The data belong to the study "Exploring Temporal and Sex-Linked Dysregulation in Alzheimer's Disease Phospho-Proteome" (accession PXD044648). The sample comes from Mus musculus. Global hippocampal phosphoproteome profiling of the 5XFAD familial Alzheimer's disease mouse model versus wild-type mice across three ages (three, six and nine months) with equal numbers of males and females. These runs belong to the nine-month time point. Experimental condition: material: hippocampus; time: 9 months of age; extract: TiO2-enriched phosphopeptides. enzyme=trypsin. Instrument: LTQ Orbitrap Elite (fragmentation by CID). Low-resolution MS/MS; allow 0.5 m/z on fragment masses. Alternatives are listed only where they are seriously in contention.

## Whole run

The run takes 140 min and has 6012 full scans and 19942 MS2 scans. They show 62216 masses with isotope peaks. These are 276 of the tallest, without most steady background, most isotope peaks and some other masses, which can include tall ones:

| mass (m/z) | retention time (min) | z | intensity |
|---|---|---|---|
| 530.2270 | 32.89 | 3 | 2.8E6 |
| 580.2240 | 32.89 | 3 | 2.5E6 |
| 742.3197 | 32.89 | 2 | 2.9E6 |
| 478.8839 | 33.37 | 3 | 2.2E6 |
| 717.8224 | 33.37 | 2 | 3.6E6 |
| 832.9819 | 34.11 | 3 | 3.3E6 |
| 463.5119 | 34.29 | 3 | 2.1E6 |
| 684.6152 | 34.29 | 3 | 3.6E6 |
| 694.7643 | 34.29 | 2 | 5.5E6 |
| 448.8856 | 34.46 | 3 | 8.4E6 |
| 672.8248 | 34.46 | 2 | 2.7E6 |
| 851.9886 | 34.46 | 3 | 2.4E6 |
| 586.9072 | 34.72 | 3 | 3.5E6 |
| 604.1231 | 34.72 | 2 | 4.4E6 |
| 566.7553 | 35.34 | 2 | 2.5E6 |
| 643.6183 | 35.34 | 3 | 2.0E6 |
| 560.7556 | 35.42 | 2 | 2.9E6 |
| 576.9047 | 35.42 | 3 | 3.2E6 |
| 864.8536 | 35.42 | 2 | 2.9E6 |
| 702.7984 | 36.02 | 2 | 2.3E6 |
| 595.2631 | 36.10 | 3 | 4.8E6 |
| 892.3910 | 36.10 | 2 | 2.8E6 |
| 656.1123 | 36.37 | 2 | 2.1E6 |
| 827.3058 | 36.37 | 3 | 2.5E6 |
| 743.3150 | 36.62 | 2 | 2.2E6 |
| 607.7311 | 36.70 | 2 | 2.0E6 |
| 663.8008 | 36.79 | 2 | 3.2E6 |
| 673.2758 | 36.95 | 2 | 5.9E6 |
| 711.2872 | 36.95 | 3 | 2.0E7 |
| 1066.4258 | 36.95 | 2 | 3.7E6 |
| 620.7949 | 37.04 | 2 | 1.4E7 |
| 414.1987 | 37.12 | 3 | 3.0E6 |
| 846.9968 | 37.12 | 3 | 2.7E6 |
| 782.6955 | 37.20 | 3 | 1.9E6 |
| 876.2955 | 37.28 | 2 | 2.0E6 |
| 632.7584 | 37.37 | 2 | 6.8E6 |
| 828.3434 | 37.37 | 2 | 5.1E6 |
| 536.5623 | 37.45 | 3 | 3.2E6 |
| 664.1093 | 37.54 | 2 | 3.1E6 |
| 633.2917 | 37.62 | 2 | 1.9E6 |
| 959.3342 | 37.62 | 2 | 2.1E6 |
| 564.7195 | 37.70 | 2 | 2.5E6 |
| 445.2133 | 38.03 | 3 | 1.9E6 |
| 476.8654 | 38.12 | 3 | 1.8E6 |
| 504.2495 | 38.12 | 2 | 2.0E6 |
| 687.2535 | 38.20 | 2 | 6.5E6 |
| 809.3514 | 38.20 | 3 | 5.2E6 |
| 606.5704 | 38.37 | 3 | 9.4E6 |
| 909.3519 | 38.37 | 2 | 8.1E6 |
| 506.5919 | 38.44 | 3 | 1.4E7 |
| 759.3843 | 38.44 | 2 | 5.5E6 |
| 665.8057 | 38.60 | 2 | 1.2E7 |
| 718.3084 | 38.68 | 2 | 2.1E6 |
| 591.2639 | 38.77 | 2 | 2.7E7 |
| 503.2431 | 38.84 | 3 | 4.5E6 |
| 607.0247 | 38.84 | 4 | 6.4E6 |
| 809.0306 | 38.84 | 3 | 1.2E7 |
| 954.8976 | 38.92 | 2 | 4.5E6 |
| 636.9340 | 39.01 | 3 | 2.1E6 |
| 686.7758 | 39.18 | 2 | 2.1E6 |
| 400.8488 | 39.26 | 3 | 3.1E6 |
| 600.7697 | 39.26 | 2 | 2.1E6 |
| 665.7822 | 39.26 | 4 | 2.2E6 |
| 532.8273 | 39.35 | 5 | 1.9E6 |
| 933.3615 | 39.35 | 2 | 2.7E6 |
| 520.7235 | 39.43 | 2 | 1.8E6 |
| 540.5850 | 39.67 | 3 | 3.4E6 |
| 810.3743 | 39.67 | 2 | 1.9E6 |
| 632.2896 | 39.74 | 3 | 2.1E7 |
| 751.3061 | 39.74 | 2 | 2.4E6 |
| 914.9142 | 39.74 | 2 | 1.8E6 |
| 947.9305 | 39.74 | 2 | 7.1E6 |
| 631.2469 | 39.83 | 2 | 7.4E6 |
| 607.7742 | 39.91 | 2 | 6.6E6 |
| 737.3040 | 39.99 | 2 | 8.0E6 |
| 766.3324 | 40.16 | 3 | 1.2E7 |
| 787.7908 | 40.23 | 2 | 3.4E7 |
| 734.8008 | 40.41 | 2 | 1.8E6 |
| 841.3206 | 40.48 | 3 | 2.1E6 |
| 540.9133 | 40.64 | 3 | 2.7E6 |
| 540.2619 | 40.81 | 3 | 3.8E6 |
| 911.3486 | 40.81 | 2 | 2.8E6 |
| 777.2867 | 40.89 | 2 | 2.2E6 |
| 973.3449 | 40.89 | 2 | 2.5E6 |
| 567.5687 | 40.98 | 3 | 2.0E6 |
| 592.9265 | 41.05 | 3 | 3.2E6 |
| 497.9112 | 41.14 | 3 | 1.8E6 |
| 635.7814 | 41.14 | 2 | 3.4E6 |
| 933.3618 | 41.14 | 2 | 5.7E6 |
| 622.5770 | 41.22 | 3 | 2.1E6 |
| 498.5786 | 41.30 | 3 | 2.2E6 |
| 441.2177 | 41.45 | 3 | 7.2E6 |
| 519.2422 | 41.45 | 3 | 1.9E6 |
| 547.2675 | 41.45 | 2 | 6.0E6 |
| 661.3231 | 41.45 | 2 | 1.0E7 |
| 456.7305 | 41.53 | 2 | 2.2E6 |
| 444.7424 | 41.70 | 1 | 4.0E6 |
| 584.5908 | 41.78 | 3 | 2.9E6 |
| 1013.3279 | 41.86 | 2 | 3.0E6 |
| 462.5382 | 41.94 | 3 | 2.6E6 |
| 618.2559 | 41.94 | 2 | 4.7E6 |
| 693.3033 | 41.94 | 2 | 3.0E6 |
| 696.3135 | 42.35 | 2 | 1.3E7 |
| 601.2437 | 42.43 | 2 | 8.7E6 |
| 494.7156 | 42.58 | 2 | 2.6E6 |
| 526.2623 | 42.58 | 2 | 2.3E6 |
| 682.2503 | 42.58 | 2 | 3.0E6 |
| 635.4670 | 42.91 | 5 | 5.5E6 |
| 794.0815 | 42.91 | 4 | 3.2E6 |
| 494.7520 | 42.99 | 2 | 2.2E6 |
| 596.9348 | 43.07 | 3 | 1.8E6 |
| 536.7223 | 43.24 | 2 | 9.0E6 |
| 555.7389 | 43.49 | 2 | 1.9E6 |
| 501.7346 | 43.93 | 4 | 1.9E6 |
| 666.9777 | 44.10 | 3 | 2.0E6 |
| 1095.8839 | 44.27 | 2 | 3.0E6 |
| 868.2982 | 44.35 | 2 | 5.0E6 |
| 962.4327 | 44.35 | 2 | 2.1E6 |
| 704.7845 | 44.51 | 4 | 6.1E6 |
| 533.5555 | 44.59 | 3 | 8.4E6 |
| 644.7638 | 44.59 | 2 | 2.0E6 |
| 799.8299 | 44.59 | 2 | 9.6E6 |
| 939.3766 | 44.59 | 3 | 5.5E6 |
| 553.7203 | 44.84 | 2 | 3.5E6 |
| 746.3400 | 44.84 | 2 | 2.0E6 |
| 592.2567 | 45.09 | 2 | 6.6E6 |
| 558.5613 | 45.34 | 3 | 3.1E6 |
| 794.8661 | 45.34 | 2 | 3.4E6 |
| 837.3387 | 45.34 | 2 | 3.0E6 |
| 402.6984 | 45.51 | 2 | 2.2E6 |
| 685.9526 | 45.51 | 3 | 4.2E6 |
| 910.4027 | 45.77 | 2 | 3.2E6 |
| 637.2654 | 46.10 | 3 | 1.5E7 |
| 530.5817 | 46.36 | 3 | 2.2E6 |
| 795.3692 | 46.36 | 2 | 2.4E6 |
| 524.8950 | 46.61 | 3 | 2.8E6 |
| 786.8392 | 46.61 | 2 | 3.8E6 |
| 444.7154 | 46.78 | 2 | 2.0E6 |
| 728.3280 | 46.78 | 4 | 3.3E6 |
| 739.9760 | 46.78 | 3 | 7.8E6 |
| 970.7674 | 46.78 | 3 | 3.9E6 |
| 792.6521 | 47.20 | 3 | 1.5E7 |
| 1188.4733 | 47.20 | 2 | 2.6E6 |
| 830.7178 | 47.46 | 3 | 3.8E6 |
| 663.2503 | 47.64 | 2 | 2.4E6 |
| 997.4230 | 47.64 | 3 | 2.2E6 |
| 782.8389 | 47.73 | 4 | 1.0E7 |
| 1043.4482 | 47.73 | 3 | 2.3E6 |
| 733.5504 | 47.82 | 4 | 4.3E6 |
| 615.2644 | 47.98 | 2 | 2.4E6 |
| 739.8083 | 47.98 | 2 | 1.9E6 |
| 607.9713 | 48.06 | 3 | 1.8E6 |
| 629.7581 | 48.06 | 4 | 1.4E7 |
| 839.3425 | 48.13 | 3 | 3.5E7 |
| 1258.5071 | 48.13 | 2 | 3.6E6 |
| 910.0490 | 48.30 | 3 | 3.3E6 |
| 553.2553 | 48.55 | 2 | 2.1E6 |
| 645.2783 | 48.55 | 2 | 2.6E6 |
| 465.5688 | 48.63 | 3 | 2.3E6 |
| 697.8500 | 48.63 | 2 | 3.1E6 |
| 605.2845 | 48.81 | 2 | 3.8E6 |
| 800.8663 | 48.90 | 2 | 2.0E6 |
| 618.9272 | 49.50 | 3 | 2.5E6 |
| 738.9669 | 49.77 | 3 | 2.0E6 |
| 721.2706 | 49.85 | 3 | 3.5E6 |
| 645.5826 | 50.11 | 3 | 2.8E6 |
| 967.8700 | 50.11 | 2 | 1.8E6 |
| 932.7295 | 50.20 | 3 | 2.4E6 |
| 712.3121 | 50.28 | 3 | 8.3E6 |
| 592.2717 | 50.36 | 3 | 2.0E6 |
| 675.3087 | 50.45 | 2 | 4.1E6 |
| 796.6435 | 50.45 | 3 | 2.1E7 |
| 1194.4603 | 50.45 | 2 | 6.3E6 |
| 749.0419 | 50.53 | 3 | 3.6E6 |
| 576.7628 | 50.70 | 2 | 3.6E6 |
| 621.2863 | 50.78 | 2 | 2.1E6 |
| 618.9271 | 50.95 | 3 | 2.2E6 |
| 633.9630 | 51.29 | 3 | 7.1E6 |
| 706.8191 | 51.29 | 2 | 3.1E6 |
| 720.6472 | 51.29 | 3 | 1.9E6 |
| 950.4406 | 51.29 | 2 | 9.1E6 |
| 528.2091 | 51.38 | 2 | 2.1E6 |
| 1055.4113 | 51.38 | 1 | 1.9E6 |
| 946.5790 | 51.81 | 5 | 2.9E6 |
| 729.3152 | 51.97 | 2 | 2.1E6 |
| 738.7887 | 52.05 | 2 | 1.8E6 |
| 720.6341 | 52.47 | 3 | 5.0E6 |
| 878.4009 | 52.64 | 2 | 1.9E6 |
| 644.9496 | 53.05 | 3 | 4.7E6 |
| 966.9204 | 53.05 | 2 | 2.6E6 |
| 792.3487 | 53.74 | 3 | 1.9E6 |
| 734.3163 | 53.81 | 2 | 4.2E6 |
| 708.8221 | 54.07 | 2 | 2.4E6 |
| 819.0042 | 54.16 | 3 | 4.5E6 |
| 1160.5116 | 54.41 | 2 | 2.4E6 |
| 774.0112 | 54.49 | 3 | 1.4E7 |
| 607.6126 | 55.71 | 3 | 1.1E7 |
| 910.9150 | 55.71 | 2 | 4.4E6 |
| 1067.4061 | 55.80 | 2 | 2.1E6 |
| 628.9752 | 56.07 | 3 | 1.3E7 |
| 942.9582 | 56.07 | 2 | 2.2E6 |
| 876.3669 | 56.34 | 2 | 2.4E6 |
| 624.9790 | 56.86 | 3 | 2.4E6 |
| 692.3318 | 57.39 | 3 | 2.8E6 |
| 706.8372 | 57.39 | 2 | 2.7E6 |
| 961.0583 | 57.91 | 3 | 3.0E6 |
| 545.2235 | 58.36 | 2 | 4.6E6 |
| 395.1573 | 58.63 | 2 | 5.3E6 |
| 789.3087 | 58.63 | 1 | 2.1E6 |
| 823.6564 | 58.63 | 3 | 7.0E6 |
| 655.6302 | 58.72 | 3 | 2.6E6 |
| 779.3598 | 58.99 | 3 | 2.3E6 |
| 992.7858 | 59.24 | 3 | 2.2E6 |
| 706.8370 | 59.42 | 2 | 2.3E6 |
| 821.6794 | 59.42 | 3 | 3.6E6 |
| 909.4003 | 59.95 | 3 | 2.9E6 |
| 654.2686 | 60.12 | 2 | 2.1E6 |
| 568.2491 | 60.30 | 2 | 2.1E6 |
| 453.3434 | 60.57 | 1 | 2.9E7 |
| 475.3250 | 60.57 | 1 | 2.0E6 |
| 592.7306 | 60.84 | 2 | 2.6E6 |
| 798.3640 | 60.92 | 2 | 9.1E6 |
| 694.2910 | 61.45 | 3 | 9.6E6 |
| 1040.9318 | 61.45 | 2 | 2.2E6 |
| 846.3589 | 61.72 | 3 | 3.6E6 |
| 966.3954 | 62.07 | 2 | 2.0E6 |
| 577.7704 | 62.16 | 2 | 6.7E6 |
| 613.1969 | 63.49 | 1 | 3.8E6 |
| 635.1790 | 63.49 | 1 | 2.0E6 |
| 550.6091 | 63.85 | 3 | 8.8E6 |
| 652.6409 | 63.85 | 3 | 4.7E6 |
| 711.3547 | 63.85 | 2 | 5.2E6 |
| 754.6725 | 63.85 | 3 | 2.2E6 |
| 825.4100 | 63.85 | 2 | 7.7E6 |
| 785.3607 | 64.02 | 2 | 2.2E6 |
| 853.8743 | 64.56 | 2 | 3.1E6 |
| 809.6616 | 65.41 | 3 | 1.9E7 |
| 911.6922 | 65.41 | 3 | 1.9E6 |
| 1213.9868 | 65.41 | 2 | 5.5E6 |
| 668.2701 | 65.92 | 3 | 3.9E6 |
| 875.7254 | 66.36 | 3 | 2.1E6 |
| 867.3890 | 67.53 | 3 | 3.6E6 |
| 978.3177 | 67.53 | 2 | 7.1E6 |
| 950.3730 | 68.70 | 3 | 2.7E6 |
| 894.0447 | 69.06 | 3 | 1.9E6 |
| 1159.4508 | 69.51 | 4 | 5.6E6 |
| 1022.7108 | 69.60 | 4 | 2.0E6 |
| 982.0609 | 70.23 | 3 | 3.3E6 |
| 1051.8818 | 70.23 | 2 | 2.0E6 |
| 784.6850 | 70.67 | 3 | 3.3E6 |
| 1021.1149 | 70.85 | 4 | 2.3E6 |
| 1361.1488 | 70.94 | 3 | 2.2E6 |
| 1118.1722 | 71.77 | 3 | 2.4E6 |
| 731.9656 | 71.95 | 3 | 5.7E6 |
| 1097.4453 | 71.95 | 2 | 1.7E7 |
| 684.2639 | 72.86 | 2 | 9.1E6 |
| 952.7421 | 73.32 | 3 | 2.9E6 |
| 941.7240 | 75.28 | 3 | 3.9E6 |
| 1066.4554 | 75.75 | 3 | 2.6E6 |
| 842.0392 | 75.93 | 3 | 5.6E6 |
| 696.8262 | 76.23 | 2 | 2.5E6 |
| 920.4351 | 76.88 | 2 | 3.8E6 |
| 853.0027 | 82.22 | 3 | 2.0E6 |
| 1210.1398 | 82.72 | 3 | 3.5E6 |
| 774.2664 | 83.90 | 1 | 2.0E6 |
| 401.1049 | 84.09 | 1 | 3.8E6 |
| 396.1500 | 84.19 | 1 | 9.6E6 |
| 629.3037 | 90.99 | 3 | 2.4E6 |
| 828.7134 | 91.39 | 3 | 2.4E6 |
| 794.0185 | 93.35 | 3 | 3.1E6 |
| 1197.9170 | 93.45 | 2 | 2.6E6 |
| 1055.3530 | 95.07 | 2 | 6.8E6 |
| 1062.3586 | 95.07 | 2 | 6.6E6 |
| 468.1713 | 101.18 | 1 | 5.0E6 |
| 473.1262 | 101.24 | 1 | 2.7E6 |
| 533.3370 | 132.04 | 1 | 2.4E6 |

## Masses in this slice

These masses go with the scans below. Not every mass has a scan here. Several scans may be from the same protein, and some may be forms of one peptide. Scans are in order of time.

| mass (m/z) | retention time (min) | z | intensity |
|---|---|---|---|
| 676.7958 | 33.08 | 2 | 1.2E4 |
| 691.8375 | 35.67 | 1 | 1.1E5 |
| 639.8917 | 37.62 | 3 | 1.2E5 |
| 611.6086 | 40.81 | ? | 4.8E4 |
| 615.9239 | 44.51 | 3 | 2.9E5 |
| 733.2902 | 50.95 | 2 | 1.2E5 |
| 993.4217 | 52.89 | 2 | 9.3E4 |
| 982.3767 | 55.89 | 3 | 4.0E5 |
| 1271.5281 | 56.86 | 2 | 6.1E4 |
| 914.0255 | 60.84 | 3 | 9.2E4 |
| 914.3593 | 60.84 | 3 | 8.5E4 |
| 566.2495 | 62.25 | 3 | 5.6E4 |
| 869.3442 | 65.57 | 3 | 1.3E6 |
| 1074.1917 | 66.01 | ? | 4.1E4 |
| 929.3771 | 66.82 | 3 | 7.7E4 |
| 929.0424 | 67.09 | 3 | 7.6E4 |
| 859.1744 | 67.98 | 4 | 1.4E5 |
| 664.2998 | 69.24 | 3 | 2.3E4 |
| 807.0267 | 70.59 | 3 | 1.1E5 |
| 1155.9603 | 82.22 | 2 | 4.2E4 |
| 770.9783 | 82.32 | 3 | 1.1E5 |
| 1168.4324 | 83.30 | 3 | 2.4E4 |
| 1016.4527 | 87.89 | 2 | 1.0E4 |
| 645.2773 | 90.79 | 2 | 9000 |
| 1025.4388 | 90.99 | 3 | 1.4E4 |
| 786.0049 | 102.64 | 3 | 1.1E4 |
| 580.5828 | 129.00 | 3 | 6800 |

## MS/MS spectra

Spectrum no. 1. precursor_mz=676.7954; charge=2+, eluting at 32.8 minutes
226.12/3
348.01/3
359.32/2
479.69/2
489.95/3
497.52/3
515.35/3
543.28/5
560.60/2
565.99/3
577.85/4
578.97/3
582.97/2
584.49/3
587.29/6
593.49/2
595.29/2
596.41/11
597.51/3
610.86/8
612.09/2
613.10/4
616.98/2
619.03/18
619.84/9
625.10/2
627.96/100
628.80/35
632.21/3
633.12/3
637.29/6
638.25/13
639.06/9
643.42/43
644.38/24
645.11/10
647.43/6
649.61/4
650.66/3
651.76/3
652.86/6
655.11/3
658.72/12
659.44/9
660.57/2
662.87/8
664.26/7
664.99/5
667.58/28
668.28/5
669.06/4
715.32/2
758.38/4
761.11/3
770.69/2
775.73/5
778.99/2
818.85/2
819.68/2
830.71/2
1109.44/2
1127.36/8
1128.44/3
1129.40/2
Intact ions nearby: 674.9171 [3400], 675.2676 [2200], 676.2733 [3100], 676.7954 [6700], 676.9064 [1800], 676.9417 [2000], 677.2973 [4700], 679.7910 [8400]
Rank 1: unidentified

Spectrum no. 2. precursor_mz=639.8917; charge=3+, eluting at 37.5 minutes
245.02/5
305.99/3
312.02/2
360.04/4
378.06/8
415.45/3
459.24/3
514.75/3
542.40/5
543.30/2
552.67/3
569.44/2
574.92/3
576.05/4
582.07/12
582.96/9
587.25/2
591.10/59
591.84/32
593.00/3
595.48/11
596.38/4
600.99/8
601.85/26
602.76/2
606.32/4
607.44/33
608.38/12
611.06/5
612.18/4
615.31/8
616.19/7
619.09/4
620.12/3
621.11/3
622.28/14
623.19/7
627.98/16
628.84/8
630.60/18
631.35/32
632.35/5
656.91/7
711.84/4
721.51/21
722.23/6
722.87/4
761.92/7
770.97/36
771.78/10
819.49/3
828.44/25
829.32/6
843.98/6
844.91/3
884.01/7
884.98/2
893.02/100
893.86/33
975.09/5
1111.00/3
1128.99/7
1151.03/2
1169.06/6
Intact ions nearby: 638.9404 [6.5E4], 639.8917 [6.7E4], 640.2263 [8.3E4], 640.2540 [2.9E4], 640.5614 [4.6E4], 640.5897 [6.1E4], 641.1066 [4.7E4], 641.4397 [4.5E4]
Rank 1: RGGGSGGGDES(ph)EGEEVDED (medium, 80%) or RGGGS(ph)GGGDESEGEEVDED (very low, 10%)
Source protein: Transcriptional regulator protein Pur-beta (Purb, O35295)
Marked peaks (top candidate): y3 at 378.06; y4-H2O at 459.24; b12-H3PO4²⁺ at 514.75; b13²⁺ at 591.84; y5 at 606.32; precursor-H3PO4³⁺ at 607.44; b14²⁺ at 656.91; b15²⁺ at 721.51; b16²⁺ at 770.97; b17²⁺ at 828.44; b18²⁺ at 893.02

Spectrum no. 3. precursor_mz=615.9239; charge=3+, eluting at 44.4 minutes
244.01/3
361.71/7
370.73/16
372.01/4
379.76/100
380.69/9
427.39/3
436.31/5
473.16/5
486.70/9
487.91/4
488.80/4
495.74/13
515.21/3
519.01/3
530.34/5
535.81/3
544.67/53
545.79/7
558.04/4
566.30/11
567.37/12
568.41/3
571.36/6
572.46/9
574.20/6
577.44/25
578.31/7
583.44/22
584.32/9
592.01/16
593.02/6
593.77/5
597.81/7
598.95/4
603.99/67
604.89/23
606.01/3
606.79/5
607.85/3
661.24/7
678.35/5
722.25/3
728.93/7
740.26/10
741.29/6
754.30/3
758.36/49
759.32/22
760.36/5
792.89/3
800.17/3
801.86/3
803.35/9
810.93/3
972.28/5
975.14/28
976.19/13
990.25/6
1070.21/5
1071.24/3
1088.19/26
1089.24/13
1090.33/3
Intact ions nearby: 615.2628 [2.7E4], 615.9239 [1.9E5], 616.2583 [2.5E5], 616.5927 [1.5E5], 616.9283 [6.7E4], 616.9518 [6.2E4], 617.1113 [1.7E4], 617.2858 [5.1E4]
Rank 1: T(ph)QSSSC(cam)EDLPSTTQPK (very low, 35%) or TQS(ph)SSC(cam)EDLPSTTQPK (very low, 25%) or TQSS(ph)SC(cam)EDLPSTTQPK (very low, 20%) or TQSSS(ph)C(cam)EDLPSTTQPK (very low, 15%)
Source protein: Isoform 3 of Peripheral plasma membrane protein CASK (Cask, O70589-3)
Marked peaks (top candidate): y2 at 244.01; y3 at 372.01; y7²⁺ at 379.76; y8²⁺ at 436.31; b9-H3PO4²⁺ at 495.74; b9²⁺ at 544.67; y5 at 574.20; precursor-H3PO4³⁺ at 583.44; y6 at 661.24; y7-H2O at 740.26; y7 at 758.36; y7 isotope at 759.32; b8 at 975.14; b8 isotope at 976.19; b9-H3PO4 at 990.25; b9-H2O at 1070.21; b9 at 1088.19; b9 isotope at 1089.24

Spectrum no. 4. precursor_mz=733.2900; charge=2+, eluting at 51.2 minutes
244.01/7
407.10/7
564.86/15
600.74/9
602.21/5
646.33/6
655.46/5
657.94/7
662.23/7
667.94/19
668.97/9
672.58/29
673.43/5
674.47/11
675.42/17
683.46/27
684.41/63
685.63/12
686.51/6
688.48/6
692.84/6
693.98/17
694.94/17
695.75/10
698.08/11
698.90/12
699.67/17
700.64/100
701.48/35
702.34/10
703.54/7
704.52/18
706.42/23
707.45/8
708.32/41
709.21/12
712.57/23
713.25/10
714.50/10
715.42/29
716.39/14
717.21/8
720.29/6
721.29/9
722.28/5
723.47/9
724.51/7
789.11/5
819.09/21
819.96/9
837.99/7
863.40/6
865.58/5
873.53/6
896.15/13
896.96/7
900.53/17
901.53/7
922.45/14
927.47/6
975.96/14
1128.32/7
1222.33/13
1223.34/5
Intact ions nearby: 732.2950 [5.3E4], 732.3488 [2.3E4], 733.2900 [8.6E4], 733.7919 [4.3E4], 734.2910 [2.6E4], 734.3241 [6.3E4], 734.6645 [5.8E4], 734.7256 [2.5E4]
Rank 1: (ac)-SDLDSSSS(ph)SAYPK (very low, 25%) or (ac)-SDLDS(ph)SSSSAYPK (very low, 20%) or (ac)-SDLDSSSSS(ph)AYPK (very low, 15%) or (ac)-S(ph)DLDSSSSSAYPK (very low, 10%) or something unlisted (very low, 30%)
Source protein: ATP-dependent 6-phosphofructokinase, platelet type (Pfkp, Q9WUA3), if the peptide is right
Marked peaks (top candidate): y2 at 244.01; y3 at 407.10; precursor-H3PO4²⁺ at 684.41; y7-H3PO4 at 721.29; y7-H3PO4 isotope at 722.28; y7 at 819.09; y7 isotope at 819.96; b11 at 1222.33; b11 isotope at 1223.34

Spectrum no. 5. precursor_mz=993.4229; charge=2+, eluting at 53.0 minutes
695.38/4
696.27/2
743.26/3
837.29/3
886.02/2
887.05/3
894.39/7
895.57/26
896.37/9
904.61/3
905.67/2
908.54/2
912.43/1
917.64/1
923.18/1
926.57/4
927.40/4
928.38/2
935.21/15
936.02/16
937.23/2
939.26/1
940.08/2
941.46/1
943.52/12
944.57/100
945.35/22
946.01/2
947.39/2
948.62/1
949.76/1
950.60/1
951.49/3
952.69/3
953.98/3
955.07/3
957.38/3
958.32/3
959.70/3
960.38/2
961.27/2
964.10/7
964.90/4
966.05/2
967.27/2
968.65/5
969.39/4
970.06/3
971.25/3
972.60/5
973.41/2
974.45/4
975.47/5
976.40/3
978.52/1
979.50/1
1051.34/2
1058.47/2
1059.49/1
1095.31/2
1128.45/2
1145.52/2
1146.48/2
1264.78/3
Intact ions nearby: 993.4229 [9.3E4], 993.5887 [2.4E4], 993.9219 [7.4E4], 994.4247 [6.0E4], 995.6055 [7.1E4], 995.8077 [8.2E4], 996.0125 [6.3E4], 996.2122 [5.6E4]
Rank 1: IASETHS(ph)EGSEYEELPK (very low, 35%) or IAS(ph)ETHSEGSEYEELPK (very low, 25%) or IASETHSEGS(ph)EYEELPK (very low, 15%) or IASET(ph)HSEGSEYEELPK (very low, 10%) or something unlisted (very low, 15%)
Source protein: Proline-rich coiled-coil 2B (Prrc2b, F8WHT3)
Marked peaks (top candidate): b8-H3PO4 at 837.29; b9-H3PO4 at 894.39; b8 at 935.21; precursor-H3PO4²⁺ at 944.57; b9-H2O at 974.45

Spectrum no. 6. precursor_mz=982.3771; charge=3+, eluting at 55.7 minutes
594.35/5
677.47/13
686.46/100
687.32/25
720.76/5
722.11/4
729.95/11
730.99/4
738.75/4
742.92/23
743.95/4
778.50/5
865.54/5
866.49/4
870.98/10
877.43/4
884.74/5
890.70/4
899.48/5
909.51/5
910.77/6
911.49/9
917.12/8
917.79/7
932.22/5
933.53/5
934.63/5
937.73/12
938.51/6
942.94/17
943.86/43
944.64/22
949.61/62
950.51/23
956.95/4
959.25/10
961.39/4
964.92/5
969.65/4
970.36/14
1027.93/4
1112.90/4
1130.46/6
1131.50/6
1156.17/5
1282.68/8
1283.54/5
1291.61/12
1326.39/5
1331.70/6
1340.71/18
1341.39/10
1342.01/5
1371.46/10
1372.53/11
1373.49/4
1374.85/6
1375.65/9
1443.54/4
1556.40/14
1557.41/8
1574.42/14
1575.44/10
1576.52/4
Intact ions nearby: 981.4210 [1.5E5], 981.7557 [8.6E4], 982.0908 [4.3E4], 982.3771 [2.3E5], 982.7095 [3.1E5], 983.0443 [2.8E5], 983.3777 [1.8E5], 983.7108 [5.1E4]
Rank 1: SRTLS(ph)QSS(ph)ES(ph)GTLPSGPPGHTM(ox)EVSC(cam) (very low, 5%) or SRTLS(ph)QS(ph)SES(ph)GTLPSGPPGHTM(ox)EVSC(cam) (very low, 5%) or S(ph)RTLSQSS(ph)ES(ph)GTLPSGPPGHTM(ox)EVSC(cam) (very low, 5%) or S(ph)RTLS(ph)QSSES(ph)GTLPSGPPGHTM(ox)EVSC(cam) (very low, 5%) or something unlisted (medium, 80%)
Source protein: Protein NDRG2 (Ndrg2, Q9QYG0), if the peptide is right
Marked peaks (top candidate): y11²⁺ at 594.35; y13-H2O²⁺ at 677.47; y13²⁺ at 686.46; b13-H3PO4²⁺ at 738.75; y14²⁺ at 742.92; b15-H2O²⁺ at 870.98; b8-H3PO4 at 909.51; precursor-H3PO4³⁺ at 949.61; y18²⁺ at 970.36; y10 at 1130.46; b24²⁺ at 1340.71; y13 at 1371.46; y13 isotope at 1372.53; b12-H2O at 1443.54; b13 at 1574.42; b13 isotope at 1575.44

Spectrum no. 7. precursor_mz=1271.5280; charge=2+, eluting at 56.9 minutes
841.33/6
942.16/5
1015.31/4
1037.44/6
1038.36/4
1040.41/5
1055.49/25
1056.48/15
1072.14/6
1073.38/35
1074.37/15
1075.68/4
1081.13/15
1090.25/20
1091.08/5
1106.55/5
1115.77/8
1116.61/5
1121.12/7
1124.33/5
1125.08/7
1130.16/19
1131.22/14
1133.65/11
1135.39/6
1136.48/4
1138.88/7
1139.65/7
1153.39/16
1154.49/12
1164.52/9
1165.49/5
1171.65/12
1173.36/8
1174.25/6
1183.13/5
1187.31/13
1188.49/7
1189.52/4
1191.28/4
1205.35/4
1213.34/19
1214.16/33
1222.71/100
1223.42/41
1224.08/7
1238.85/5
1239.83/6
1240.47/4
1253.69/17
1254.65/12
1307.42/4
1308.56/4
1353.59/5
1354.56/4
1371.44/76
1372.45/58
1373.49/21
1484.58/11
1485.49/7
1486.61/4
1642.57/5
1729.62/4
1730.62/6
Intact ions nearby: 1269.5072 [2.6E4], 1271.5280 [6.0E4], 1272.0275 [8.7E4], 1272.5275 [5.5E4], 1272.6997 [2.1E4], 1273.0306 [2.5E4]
Rank 1: TLSQSS(ph)ESGTLPSGPPGHTM(ox)EVSC(cam) (very low, 35%) or TLSQS(ph)SESGTLPSGPPGHTM(ox)EVSC(cam) (very low, 30%) or TLSQSSES(ph)GTLPSGPPGHTM(ox)EVSC(cam) (very low, 10%) or TLS(ph)QSSESGTLPSGPPGHTM(ox)EVSC(cam) (very low, 5%) or something unlisted (very low, 20%)
Source protein: Protein NDRG2 (Ndrg2, Q9QYG0)
Marked peaks (top candidate): y9-H2O at 1015.31; b11-H3PO4 at 1073.38; b11-H3PO4 isotope at 1074.37; b22-H3PO4²⁺ at 1090.25; y10 at 1130.16; y10 isotope at 1131.22; b23-H3PO4²⁺ at 1133.65; b11-H2O at 1153.39; y22²⁺ at 1164.52; y11 at 1187.31; y11 isotope at 1188.49; precursor-H3PO4²⁺ at 1222.71; a12 at 1240.47; y13-H2O at 1353.59; y13-H2O isotope at 1354.56; y13 at 1371.44; y13 isotope at 1372.45; y14 at 1484.58; y14 isotope at 1485.49; y16 at 1642.57; y17 at 1729.62

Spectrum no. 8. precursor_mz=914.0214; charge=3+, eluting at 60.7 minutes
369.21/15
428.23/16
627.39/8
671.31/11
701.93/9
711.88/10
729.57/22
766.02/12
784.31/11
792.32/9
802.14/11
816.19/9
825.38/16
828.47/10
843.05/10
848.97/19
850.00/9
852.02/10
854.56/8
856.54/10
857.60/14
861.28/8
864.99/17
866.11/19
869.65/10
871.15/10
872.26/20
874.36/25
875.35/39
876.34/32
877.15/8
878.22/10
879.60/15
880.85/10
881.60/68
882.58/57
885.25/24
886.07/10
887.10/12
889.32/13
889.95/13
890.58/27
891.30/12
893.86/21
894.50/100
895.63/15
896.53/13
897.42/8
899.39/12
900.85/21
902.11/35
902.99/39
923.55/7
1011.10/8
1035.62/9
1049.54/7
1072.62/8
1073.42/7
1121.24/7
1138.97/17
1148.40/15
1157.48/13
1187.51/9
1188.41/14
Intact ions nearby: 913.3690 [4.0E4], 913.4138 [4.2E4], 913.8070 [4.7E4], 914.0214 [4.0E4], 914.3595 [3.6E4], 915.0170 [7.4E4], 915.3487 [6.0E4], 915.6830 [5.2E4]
Rank 1: EKS(ph)S(ph)DDTTDAQMDEQDLNEPLAK (very low, 30%) or EKS(ph)SDDT(ph)TDAQMDEQDLNEPLAK (very low, 15%) or EKS(ph)SDDTT(ph)DAQMDEQDLNEPLAK (very low, 15%) or EKSS(ph)DDT(ph)TDAQMDEQDLNEPLAK (very low, 15%) or something unlisted (very low, 25%)
Source protein: Sarcolemmal membrane-associated protein (Slmap, Q3URD3), if the peptide is right
Marked peaks (top candidate): y4 at 428.23; y11-H2O²⁺ at 627.39; y6 at 671.31; y12²⁺ at 701.93; y13²⁺ at 766.02; y7 at 784.31; b7-H3PO4 at 825.38; b14²⁺ at 857.60; b15-H3PO4²⁺ at 872.26; precursor-H3PO4³⁺ at 881.60; y8 at 899.39; b17²⁺ at 1035.62; b9-H2O at 1121.24

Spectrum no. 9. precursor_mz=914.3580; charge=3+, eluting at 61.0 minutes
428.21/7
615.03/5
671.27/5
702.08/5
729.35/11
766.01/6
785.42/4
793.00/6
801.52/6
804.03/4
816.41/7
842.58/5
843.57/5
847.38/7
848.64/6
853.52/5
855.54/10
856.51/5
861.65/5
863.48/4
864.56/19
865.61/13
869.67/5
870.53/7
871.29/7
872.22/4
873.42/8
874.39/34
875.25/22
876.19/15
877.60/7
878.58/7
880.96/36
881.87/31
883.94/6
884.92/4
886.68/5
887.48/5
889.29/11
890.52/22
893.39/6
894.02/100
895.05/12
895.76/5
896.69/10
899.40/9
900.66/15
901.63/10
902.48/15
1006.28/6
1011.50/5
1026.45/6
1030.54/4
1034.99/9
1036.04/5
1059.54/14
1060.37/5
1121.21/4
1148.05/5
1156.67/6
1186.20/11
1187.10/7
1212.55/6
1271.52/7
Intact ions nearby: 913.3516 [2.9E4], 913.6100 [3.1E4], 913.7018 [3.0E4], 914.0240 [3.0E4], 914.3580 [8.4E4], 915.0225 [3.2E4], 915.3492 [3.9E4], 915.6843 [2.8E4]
Rank 1: EKS(ph)S(ph)DDTTDAQMDEQDLNEPLAK as its M+1 isotope (very low, 35%) or EKSS(ph)DDTT(ph)DAQMDEQDLNEPLAK as its M+1 isotope (very low, 10%) or EKS(ph)SDDTT(ph)DAQMDEQDLNEPLAK as its M+1 isotope (very low, 10%) or EKS(ph)SDDT(ph)TDAQMDEQDLNEPLAK as its M+1 isotope (very low, 10%) or something unlisted (very low, 35%)
Source protein: Sarcolemmal membrane-associated protein (Slmap, Q3URD3), if the peptide is right
Marked peaks (top candidate): y4 at 428.21; y6 at 671.27; y13²⁺ at 766.01; y14²⁺ at 801.52; precursor-H3PO4³⁺ at 880.96; y8 at 899.40; y16-H2O²⁺ at 900.66; b8-H2O at 1006.28; y11 at 1271.52

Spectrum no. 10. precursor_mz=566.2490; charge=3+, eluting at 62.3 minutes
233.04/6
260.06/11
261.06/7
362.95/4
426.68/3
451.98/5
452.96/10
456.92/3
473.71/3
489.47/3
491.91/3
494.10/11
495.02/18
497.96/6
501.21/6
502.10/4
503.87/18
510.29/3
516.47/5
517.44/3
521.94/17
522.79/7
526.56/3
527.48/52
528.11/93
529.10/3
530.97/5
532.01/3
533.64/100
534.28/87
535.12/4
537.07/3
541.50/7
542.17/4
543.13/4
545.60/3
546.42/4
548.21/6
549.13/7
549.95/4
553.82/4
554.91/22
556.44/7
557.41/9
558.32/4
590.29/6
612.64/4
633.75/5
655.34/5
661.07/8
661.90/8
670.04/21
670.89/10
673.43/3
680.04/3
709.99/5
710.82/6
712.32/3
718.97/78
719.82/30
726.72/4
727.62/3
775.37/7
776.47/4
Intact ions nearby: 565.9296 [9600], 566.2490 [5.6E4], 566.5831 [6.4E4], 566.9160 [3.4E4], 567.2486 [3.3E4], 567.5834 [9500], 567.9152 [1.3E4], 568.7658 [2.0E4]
Rank 1: FLNRSS(ph)QES(ph)LDIK (medium, 65%) or FLNRS(ph)SQES(ph)LDIK (very low, 35%)
Source protein: Ribosomal protein S6 kinase delta-1 (Rps6kc1, Q8BLK9)
Marked peaks (top candidate): y2 at 260.06; b8²⁺ at 521.94; precursor-H3PO4³⁺ at 533.64; b9-H3PO4²⁺ at 556.44; y5-H3PO4 at 557.41; y5-H3PO4 isotope at 558.32; y5 at 655.34; y10²⁺ or b10²⁺ at 661.90; y11-H3PO4²⁺ or b11-H3PO4²⁺ at 670.04; y11²⁺ at 718.97

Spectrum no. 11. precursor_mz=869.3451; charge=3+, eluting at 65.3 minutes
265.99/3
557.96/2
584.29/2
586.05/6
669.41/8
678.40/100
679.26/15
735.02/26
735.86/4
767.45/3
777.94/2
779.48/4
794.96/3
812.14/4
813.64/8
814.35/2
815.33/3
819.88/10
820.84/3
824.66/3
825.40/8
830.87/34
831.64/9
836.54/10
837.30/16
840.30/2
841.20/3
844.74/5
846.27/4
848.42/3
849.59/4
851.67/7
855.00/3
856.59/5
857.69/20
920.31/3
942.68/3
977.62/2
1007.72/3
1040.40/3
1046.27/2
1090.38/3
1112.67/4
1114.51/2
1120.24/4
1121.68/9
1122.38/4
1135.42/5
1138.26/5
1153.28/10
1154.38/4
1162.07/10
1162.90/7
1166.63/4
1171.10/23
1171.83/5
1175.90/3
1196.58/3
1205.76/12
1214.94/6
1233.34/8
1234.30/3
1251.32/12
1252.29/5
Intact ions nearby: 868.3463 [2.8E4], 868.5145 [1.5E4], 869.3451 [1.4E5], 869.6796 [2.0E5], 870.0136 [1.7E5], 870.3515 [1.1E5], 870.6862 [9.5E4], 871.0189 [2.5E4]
Rank 1: TLS(ph)QSSES(ph)GTLPSGPPGHTMEVSC(cam) (low, 40%) or TLS(ph)QSS(ph)ESGTLPSGPPGHTMEVSC(cam) (very low, 15%) or TLS(ph)QS(ph)SESGTLPSGPPGHTMEVSC(cam) (very low, 15%) or T(ph)LSQSSES(ph)GTLPSGPPGHTMEVSC(cam) (very low, 5%) or something unlisted (very low, 25%)
Source protein: Protein NDRG2 (Ndrg2, Q9QYG0), if the peptide is right
Marked peaks (top candidate): b13-H3PO4²⁺ or y13-H2O²⁺ at 669.41; y13²⁺ at 678.40; y14²⁺ at 735.02; b16-H3PO4²⁺ at 794.96; b7 or y16²⁺ at 813.64; y17-H3PO4²⁺ at 848.42; y8 at 920.31; b19-H3PO4²⁺ at 942.68; b10-H3PO4 at 1040.40; y10 at 1114.51; b21²⁺ at 1121.68; b22-H3PO4²⁺ at 1122.38; b22-H2O²⁺ at 1162.07; b22²⁺ at 1171.10; y22²⁺ at 1196.58; b23-H2O²⁺ at 1205.76; b11 at 1251.32; b11 isotope at 1252.29

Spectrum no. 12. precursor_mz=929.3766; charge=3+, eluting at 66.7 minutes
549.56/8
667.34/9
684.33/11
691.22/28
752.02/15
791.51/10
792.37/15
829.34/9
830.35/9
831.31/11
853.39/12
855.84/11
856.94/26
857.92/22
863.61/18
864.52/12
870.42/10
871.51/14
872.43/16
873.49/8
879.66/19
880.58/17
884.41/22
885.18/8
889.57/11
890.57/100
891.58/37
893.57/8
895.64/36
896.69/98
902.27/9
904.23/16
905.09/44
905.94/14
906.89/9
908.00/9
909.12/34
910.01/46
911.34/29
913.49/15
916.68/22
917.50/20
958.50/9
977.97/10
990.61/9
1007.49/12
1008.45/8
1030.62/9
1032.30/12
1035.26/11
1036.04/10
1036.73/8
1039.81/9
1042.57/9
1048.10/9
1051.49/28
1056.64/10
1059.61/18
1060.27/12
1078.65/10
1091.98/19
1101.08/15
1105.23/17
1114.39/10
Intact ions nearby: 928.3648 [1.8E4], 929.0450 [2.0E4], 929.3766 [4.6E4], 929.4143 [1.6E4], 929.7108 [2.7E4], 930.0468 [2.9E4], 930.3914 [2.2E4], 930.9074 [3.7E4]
Rank 1: QSQIQVFEDGADT(ph)TS(ph)PETPDSSASK as its M+1 isotope (very low, 25%) or QSQIQVFEDGADTT(ph)S(ph)PETPDSSASK as its M+1 isotope (very low, 10%) or QSQIQVFEDGADTTS(ph)PET(ph)PDSSASK as its M+1 isotope (very low, 10%) or something unlisted (low, 55%)
Source protein: Dynactin subunit 1 (Dctn1, O08788), if the peptide is right
Marked peaks (top candidate): b6 at 684.33; y7 at 691.22; b14-H3PO4²⁺ at 752.02; y8 at 792.37; b7 at 831.31; y16²⁺ at 855.84; precursor-H3PO4³⁺ at 896.69; y17²⁺ at 913.49; y18²⁺ at 977.97; y19²⁺ at 1051.49; y20²⁺ at 1101.08

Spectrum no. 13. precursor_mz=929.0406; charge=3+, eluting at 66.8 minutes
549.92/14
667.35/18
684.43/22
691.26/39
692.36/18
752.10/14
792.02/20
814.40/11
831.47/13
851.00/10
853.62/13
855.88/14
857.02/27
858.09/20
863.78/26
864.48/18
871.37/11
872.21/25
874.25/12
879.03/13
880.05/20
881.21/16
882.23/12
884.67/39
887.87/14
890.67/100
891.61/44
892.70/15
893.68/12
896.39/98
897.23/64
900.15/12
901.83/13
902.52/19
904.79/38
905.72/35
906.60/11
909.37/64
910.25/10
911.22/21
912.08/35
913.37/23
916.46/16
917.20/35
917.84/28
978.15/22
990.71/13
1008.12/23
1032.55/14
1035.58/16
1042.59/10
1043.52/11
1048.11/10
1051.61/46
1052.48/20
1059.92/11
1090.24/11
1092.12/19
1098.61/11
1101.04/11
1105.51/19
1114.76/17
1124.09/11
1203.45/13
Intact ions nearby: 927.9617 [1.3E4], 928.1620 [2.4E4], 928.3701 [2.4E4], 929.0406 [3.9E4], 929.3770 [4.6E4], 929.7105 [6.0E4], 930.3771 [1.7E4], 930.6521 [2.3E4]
Rank 1: QSQIQVFEDGADTTS(ph)PET(ph)PDSSASK (low, 40%) or QSQIQVFEDGADT(ph)TSPET(ph)PDSSASK (very low, 15%) or QSQIQVFEDGADTT(ph)SPET(ph)PDSSASK (very low, 10%) or QSQIQVFEDGADT(ph)TS(ph)PETPDSSASK (very low, 10%) or something unlisted (very low, 25%)
Source protein: Dynactin subunit 1 (Dctn1, O08788), if the peptide is right
Marked peaks (top candidate): y7 at 691.26; y7 isotope at 692.36; y14²⁺ at 792.02; b7-NH3 at 814.40; b7 at 831.47; y16²⁺ at 855.88; y8 at 872.21; precursor-H3PO4³⁺ at 896.39; y17²⁺ at 913.37; y19²⁺ at 1051.61; y20²⁺ at 1101.04; b11 at 1203.45

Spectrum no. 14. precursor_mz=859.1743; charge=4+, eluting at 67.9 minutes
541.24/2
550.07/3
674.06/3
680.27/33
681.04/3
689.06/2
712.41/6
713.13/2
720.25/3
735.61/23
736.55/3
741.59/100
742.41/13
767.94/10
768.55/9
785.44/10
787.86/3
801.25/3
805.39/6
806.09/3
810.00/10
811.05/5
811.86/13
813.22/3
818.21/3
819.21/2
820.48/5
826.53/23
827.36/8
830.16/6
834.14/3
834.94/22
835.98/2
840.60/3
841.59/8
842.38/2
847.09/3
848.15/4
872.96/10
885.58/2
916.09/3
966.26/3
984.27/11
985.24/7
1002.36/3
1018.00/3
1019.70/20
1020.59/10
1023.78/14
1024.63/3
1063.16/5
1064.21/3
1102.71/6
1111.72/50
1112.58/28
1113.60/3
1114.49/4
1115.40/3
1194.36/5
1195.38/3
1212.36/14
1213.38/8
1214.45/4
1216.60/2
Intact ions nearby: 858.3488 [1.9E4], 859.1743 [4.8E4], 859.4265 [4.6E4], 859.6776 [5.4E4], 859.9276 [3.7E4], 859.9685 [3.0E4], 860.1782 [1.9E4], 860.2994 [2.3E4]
Rank 1: no reliable match

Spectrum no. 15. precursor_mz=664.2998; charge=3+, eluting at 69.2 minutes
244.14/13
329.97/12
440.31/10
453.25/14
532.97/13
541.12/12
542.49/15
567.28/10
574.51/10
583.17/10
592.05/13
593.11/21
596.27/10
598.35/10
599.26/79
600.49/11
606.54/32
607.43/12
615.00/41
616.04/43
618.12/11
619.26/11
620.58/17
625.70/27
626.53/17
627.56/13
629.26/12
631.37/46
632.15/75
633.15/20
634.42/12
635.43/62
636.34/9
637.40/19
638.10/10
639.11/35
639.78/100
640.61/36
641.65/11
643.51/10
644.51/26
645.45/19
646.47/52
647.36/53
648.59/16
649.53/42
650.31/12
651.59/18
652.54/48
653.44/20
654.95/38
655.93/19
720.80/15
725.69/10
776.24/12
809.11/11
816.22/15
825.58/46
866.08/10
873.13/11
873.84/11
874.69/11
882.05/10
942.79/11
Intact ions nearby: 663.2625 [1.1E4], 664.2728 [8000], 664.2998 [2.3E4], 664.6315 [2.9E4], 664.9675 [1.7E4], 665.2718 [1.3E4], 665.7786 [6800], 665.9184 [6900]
Rank 1: VEQALSEVAS(ph)SLQS(ph)SAPK (very low, 25%) or VEQALS(ph)EVASSLQS(ph)SAPK (very low, 15%) or VEQALSEVAS(ph)SLQSS(ph)APK (very low, 10%) or VEQALS(ph)EVASSLQSS(ph)APK (very low, 5%) or something unlisted (low, 45%)
Source protein: Tetratricopeptide repeat protein 7B (Ttc7b, E9Q6P5), if the peptide is right
Marked peaks (top candidate): y2 at 244.14; y9²⁺ at 532.97; b11-H3PO4²⁺ at 542.49; y6-H3PO4 or b12-H3PO4²⁺ at 599.26; y11²⁺ at 618.12; b16-H3PO4²⁺ at 825.58; y16²⁺ at 882.05

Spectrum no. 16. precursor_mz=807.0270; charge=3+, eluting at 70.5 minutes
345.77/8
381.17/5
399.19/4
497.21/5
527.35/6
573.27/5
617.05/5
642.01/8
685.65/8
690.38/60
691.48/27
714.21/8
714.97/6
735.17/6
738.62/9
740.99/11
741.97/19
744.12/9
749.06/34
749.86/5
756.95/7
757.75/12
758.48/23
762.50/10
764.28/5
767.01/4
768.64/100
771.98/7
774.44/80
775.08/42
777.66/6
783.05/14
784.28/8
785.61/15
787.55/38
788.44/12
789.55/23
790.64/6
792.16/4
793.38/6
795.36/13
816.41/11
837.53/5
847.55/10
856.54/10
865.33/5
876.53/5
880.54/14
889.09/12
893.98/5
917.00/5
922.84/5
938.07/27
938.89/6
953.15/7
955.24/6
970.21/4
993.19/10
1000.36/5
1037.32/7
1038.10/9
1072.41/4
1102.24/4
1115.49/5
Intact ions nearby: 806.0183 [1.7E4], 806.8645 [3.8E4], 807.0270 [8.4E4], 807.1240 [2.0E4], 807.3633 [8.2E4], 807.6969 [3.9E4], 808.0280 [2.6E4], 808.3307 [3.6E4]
Rank 1: ESEAQDSVSRGS(ph)DDSVPVISFK (low, 60%) or ESEAQDSVS(ph)RGSDDSVPVISFK (very low, 25%) or ESEAQDS(ph)VSRGSDDSVPVISFK (very low, 5%) or ESEAQDSVSRGSDDS(ph)VPVISFK (very low, 5%)
Source protein: Ribosomal protein S6 kinase delta-1 (Rps6kc1, Q8BLK9)
Marked peaks (top candidate): y6²⁺ at 345.77; y3 at 381.17; b4-H2O at 399.19; y12-H3PO4²⁺ at 617.05; y6 at 690.38; y6 isotope at 691.48; y14-H3PO4²⁺ at 738.62; y13²⁺ at 744.12; b15-H3PO4²⁺ at 767.01; precursor-H3PO4³⁺ at 774.44; y14²⁺ at 787.55; y7 at 789.55; y7 isotope at 790.64; b16-H2O²⁺ at 856.54; y8 at 876.53; y16²⁺ at 880.54; y17-H3PO4²⁺ at 889.09; y17²⁺ at 938.07; y18-H3PO4²⁺ at 953.15; y18-H2O²⁺ at 993.19; b10-NH3 at 1072.41; y20²⁺ at 1102.24

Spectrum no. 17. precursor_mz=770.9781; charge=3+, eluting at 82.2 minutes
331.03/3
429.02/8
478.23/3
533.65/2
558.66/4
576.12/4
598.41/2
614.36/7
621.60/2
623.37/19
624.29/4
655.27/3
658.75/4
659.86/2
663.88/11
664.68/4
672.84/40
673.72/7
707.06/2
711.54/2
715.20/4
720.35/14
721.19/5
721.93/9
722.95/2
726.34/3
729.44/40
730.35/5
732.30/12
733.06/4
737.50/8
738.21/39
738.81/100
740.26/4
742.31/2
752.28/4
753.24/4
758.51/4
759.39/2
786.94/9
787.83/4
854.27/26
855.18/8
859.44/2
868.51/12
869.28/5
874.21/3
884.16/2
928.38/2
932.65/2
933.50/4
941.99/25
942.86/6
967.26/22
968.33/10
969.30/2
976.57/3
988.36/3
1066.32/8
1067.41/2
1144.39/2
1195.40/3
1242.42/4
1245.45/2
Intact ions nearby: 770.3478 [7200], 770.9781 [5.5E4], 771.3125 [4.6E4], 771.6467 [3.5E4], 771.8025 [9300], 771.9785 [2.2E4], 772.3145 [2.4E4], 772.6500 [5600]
Rank 1: GRADGDWDDQEVLDYFS(ph)DK (high, 99%)
Source protein: Bcl-2-associated transcription factor 1 (Bclaf1, Q8K019)
Marked peaks: y3-H3PO4 at 331.03; y3 at 429.02; y4-H3PO4 at 478.23; y8²⁺ at 533.65; b10²⁺ at 558.66; y4 at 576.12; b11²⁺ at 623.37; b12-H2O²⁺ at 663.88; b12²⁺ at 672.84; b13²⁺ at 729.44; precursor-H3PO4³⁺ at 738.81; b7-H2O at 740.26; b14²⁺ at 786.94; y6 at 854.27; y6 isotope at 855.18; b15²⁺ at 868.51; b16²⁺ at 941.99; y7 at 967.26; b17-H3PO4²⁺ at 976.57; b9 at 988.36; y8 at 1066.32; y8 isotope at 1067.41; y9 at 1195.40; b11 at 1245.45

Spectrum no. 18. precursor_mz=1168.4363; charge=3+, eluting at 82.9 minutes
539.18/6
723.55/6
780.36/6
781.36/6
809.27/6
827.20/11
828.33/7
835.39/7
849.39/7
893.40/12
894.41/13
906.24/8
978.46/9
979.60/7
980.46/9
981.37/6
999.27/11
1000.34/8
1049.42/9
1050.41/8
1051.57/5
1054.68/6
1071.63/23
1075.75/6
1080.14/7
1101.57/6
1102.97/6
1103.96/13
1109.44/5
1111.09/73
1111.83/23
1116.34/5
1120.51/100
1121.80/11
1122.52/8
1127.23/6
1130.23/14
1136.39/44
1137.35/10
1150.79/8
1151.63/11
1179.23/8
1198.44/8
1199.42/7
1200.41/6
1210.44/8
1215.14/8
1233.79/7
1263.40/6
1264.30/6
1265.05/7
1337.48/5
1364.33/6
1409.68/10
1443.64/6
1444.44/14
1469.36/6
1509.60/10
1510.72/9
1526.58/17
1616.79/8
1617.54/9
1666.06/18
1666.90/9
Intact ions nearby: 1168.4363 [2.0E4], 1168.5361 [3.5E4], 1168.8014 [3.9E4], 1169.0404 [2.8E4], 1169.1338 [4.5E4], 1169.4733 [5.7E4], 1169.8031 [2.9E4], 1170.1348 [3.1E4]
Rank 1: none found

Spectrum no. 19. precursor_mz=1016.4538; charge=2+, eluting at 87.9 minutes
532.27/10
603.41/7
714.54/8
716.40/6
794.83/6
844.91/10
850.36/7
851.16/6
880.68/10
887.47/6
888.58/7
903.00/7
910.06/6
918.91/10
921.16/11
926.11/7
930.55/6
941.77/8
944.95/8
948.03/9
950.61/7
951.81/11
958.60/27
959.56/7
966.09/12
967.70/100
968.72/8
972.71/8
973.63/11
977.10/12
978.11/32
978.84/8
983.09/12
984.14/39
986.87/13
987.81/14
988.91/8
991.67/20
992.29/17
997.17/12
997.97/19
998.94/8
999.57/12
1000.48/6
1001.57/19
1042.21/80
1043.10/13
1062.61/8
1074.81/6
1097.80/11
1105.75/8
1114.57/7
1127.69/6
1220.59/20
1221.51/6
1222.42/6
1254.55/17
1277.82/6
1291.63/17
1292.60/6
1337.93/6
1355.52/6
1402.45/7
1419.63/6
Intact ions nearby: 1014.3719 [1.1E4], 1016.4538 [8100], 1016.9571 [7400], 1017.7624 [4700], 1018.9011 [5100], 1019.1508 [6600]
Rank 1: S(ph)SLSSAQADFNQLAELDR (low, 50%) or SSLS(ph)SAQADFNQLAELDR (very low, 20%) or SS(ph)LSSAQADFNQLAELDR (very low, 15%) or SSLSS(ph)AQADFNQLAELDR (very low, 15%)
Source protein: Spectrin alpha chain, non-erythrocytic 1 (Sptan1, P16546)
Marked peaks (top candidate): y4 at 532.27; y5 at 603.41; b8-H3PO4 at 714.54; y6 at 716.40; y8 at 958.60; y8 isotope at 959.56; precursor-H3PO4²⁺ at 967.70; y9 at 1105.75; y10 at 1220.59; y10 isotope at 1221.51; y11 at 1291.63; y11 isotope at 1292.60; y12 at 1419.63

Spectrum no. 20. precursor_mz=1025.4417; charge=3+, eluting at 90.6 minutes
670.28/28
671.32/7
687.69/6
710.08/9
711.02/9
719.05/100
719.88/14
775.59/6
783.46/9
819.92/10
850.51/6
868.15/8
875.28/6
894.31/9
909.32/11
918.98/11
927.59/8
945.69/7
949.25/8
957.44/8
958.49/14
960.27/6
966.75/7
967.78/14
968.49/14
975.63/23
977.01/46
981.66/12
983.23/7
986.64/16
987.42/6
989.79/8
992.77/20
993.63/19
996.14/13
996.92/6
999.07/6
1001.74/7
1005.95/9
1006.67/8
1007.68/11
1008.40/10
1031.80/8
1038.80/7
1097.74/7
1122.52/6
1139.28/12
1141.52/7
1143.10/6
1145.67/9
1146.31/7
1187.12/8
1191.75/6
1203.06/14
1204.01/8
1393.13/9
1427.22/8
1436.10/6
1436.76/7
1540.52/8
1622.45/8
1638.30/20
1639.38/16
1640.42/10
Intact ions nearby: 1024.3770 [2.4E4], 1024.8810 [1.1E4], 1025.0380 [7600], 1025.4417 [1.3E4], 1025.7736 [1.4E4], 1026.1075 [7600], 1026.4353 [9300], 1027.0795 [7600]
Rank 1: C(cam)YDS(ph)PPSS(ph)PEMNIPSLNNQLPVDAIR (very low, 35%) or C(cam)YDS(ph)PPS(ph)SPEMNIPSLNNQLPVDAIR (very low, 10%) or C(cam)YDSPPS(ph)S(ph)PEMNIPSLNNQLPVDAIR (very low, 5%) or something unlisted (low, 50%)
Source protein: Protein PALS2 (Pals2, Q9JLB0), if the peptide is right
Marked peaks (top candidate): y6 at 670.28; y6 isotope at 671.32; y13²⁺ at 719.05; y14²⁺ at 775.59; y7 at 783.46; b13²⁺ at 819.92; b14²⁺ at 868.15; y8-NH3 at 894.31; b16²⁺ at 968.49; precursor-H3PO4³⁺ at 992.77; y9-NH3 at 1008.40; y10-NH3 at 1122.52; y10 at 1139.28; b19²⁺ at 1146.31; b20²⁺ at 1203.06; b12-H3PO4 at 1427.22; y13 at 1436.76; b13-H3PO4 at 1540.52; b13 at 1638.30; b13 isotope at 1639.38

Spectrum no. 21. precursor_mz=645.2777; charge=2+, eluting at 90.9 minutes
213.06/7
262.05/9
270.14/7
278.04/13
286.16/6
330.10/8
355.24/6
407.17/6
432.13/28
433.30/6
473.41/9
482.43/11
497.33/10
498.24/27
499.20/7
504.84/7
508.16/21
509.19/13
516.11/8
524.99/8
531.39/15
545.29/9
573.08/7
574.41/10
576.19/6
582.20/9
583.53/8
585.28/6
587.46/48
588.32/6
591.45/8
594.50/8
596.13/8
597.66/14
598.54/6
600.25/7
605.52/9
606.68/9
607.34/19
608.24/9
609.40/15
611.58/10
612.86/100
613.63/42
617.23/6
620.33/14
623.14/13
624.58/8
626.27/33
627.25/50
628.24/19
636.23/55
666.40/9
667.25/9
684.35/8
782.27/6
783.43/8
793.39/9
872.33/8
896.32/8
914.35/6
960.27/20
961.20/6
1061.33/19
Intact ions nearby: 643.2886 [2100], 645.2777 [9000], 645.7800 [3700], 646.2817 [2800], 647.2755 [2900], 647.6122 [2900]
Rank 1: DLTS(ph)WVTEMK (high, 98%)
Source protein: Spectrin alpha chain, non-erythrocytic 1 (Sptan1, P16546)
Marked peaks: y2 at 278.04; b3 at 330.10; y3 at 407.17; y4 at 508.16; y8²⁺ at 531.39; b5-H3PO4 at 585.28; y9²⁺ at 587.46; y5 at 607.34; y5 isotope at 608.24; precursor-H2O²⁺ at 636.23; b6-H3PO4 at 684.35; b6 at 782.27; y6 at 793.39; b8-H3PO4 at 914.35; y7 at 960.27; y7 isotope at 961.20; y8 at 1061.33

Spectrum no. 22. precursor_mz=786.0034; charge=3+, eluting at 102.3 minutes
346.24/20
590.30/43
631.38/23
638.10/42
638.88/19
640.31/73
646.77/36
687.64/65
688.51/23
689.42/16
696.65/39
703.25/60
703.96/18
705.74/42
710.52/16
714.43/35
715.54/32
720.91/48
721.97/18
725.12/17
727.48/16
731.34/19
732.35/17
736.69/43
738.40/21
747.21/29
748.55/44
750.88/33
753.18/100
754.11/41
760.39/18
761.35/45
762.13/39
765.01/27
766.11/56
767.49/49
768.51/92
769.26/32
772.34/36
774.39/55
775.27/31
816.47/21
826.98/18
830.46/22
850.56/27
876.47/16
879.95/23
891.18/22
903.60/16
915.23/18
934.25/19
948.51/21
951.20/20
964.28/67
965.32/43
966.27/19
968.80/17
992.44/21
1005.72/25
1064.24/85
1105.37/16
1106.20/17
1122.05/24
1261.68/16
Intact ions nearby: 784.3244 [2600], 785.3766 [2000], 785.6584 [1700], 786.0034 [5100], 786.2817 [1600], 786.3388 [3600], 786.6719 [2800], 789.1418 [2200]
Rank 1: S(ph)ASSS(ph)EELINTLNFLDEAQK (very low, 15%) or SASS(ph)S(ph)EELINTLNFLDEAQK (very low, 15%) or S(ph)ASS(ph)SEELINTLNFLDEAQK (very low, 15%) or SAS(ph)SS(ph)EELINTLNFLDEAQK (very low, 15%) or something unlisted (low, 40%)
Source protein: EH domain-binding protein 1 (Ehbp1, Q69ZW3), if the peptide is right
Marked peaks (top candidate): y3 at 346.24; b11-H2O²⁺ at 631.38; b11²⁺ at 640.31; y11²⁺ at 646.77; b12-H2O²⁺ at 687.64; b12²⁺ at 696.65; y6 at 703.25; precursor-H3PO4³⁺ at 753.18; y13²⁺ at 760.39; y7 at 850.56; y15-H2O²⁺ at 879.95; b8 at 951.20; y8 at 964.28; y8 isotope at 965.32; b18-H3PO4²⁺ at 992.44; b17²⁺ at 1005.72; b9 at 1064.24; b19²⁺ at 1105.37

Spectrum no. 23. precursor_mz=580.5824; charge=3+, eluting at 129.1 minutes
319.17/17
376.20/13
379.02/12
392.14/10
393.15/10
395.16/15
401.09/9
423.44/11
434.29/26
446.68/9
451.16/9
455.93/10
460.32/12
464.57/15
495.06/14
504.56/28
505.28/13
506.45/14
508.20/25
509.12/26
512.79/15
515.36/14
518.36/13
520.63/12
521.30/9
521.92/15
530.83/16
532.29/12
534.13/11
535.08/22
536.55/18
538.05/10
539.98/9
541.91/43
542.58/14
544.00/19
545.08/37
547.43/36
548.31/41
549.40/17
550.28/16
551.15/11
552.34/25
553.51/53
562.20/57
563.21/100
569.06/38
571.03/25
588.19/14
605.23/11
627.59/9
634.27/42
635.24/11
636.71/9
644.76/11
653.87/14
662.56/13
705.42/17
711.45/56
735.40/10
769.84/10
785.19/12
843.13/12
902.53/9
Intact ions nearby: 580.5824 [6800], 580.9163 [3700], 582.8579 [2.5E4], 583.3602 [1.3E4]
Rank 1: S(ph)RTASLTS(ph)AASIDGSR (very low, 20%) or SRTAS(ph)LTS(ph)AASIDGSR (very low, 15%) or S(ph)RTASLT(ph)SAASIDGSR (very low, 10%) or S(ph)RTAS(ph)LTSAASIDGSR (very low, 10%) or something unlisted (low, 45%)
Source protein: Protein NDRG2 (Ndrg2, Q9QYG0), if the peptide is right
Marked peaks (top candidate): y3 at 319.17; y4 at 434.29; b9²⁺ at 518.36; y5 at 547.43; precursor-H3PO4³⁺ at 548.31; b10²⁺ at 553.51; y6 at 634.27; y6 isotope at 635.24; b12²⁺ at 653.87; b13-H3PO4²⁺ at 662.56; y7 at 705.42; b13²⁺ at 711.45

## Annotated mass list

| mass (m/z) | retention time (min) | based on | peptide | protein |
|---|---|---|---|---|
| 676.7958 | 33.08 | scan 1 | not assigned | - |
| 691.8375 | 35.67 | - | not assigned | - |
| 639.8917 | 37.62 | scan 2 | RGGGSGGGDES(ph)EGEEVDED (site uncertain) | Purb |
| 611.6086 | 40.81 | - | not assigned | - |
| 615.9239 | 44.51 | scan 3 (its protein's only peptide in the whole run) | T(ph)QSSSC(cam)EDLPSTTQPK (site uncertain) | Cask (rests on one peptide) |
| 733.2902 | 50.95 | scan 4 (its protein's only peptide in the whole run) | (ac)-SDLDSSSS(ph)SAYPK (only a guess) | Pfkp, if the peptide is right (rests on one peptide) |
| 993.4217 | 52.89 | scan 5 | IASETHS(ph)EGSEYEELPK (site uncertain) | Prrc2b |
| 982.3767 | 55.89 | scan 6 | SRTLS(ph)QSS(ph)ES(ph)GTLPSGPPGHTM(ox)EVSC(cam) (only a guess) | Ndrg2, if the peptide is right |
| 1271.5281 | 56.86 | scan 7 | TLSQSS(ph)ESGTLPSGPPGHTM(ox)EVSC(cam) (site uncertain) | Ndrg2 |
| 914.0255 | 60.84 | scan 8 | EKS(ph)S(ph)DDTTDAQMDEQDLNEPLAK (only a guess) | Slmap, if the peptide is right |
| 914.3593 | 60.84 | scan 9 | EKS(ph)S(ph)DDTTDAQMDEQDLNEPLAK as its M+1 isotope (only a guess) | Slmap, if the peptide is right |
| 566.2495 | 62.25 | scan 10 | FLNRSS(ph)QES(ph)LDIK (site uncertain) | Rps6kc1 |
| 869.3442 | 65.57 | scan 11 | TLS(ph)QSSES(ph)GTLPSGPPGHTMEVSC(cam) (only a guess) | Ndrg2, if the peptide is right |
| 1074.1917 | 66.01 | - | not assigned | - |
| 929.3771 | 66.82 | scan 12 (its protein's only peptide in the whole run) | QSQIQVFEDGADT(ph)TS(ph)PETPDSSASK as its M+1 isotope (only a guess) | Dctn1, if the peptide is right (rests on one peptide) |
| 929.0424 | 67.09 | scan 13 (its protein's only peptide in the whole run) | QSQIQVFEDGADTTS(ph)PET(ph)PDSSASK (only a guess) | Dctn1, if the peptide is right (rests on one peptide) |
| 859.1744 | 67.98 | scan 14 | not assigned | - |
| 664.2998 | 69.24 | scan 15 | VEQALSEVAS(ph)SLQS(ph)SAPK (only a guess) | Ttc7b, if the peptide is right |
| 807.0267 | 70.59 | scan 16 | ESEAQDSVSRGS(ph)DDSVPVISFK (site uncertain) | Rps6kc1 |
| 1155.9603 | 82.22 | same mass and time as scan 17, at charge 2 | GRADGDWDDQEVLDYFS(ph)DK | Bclaf1 |
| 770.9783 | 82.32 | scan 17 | GRADGDWDDQEVLDYFS(ph)DK | Bclaf1 |
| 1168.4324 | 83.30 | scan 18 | not assigned | - |
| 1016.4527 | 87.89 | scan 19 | S(ph)SLSSAQADFNQLAELDR (site uncertain) | Sptan1 |
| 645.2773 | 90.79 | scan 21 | DLTS(ph)WVTEMK | Sptan1 |
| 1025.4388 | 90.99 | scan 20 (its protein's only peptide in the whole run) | C(cam)YDS(ph)PPSS(ph)PEMNIPSLNNQLPVDAIR (only a guess) | Pals2, if the peptide is right (rests on one peptide) |
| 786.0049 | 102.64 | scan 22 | S(ph)ASSS(ph)EELINTLNFLDEAQK (only a guess) | Ehbp1, if the peptide is right |
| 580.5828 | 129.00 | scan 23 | S(ph)RTASLTS(ph)AASIDGSR (only a guess) | Ndrg2, if the peptide is right |

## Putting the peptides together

- Scans 10 and 16: 2 peptides of Ribosomal protein S6 kinase delta-1 (Rps6kc1, Q8BLK9). These scans cover residues 418-430 and 647-668 of its 1056 residues.
- Scans 19 and 21: 2 peptides of Spectrin alpha chain, non-erythrocytic 1 (Sptan1, P16546). These scans cover residues 372-381 and 2138-2155 of its 2472 residues.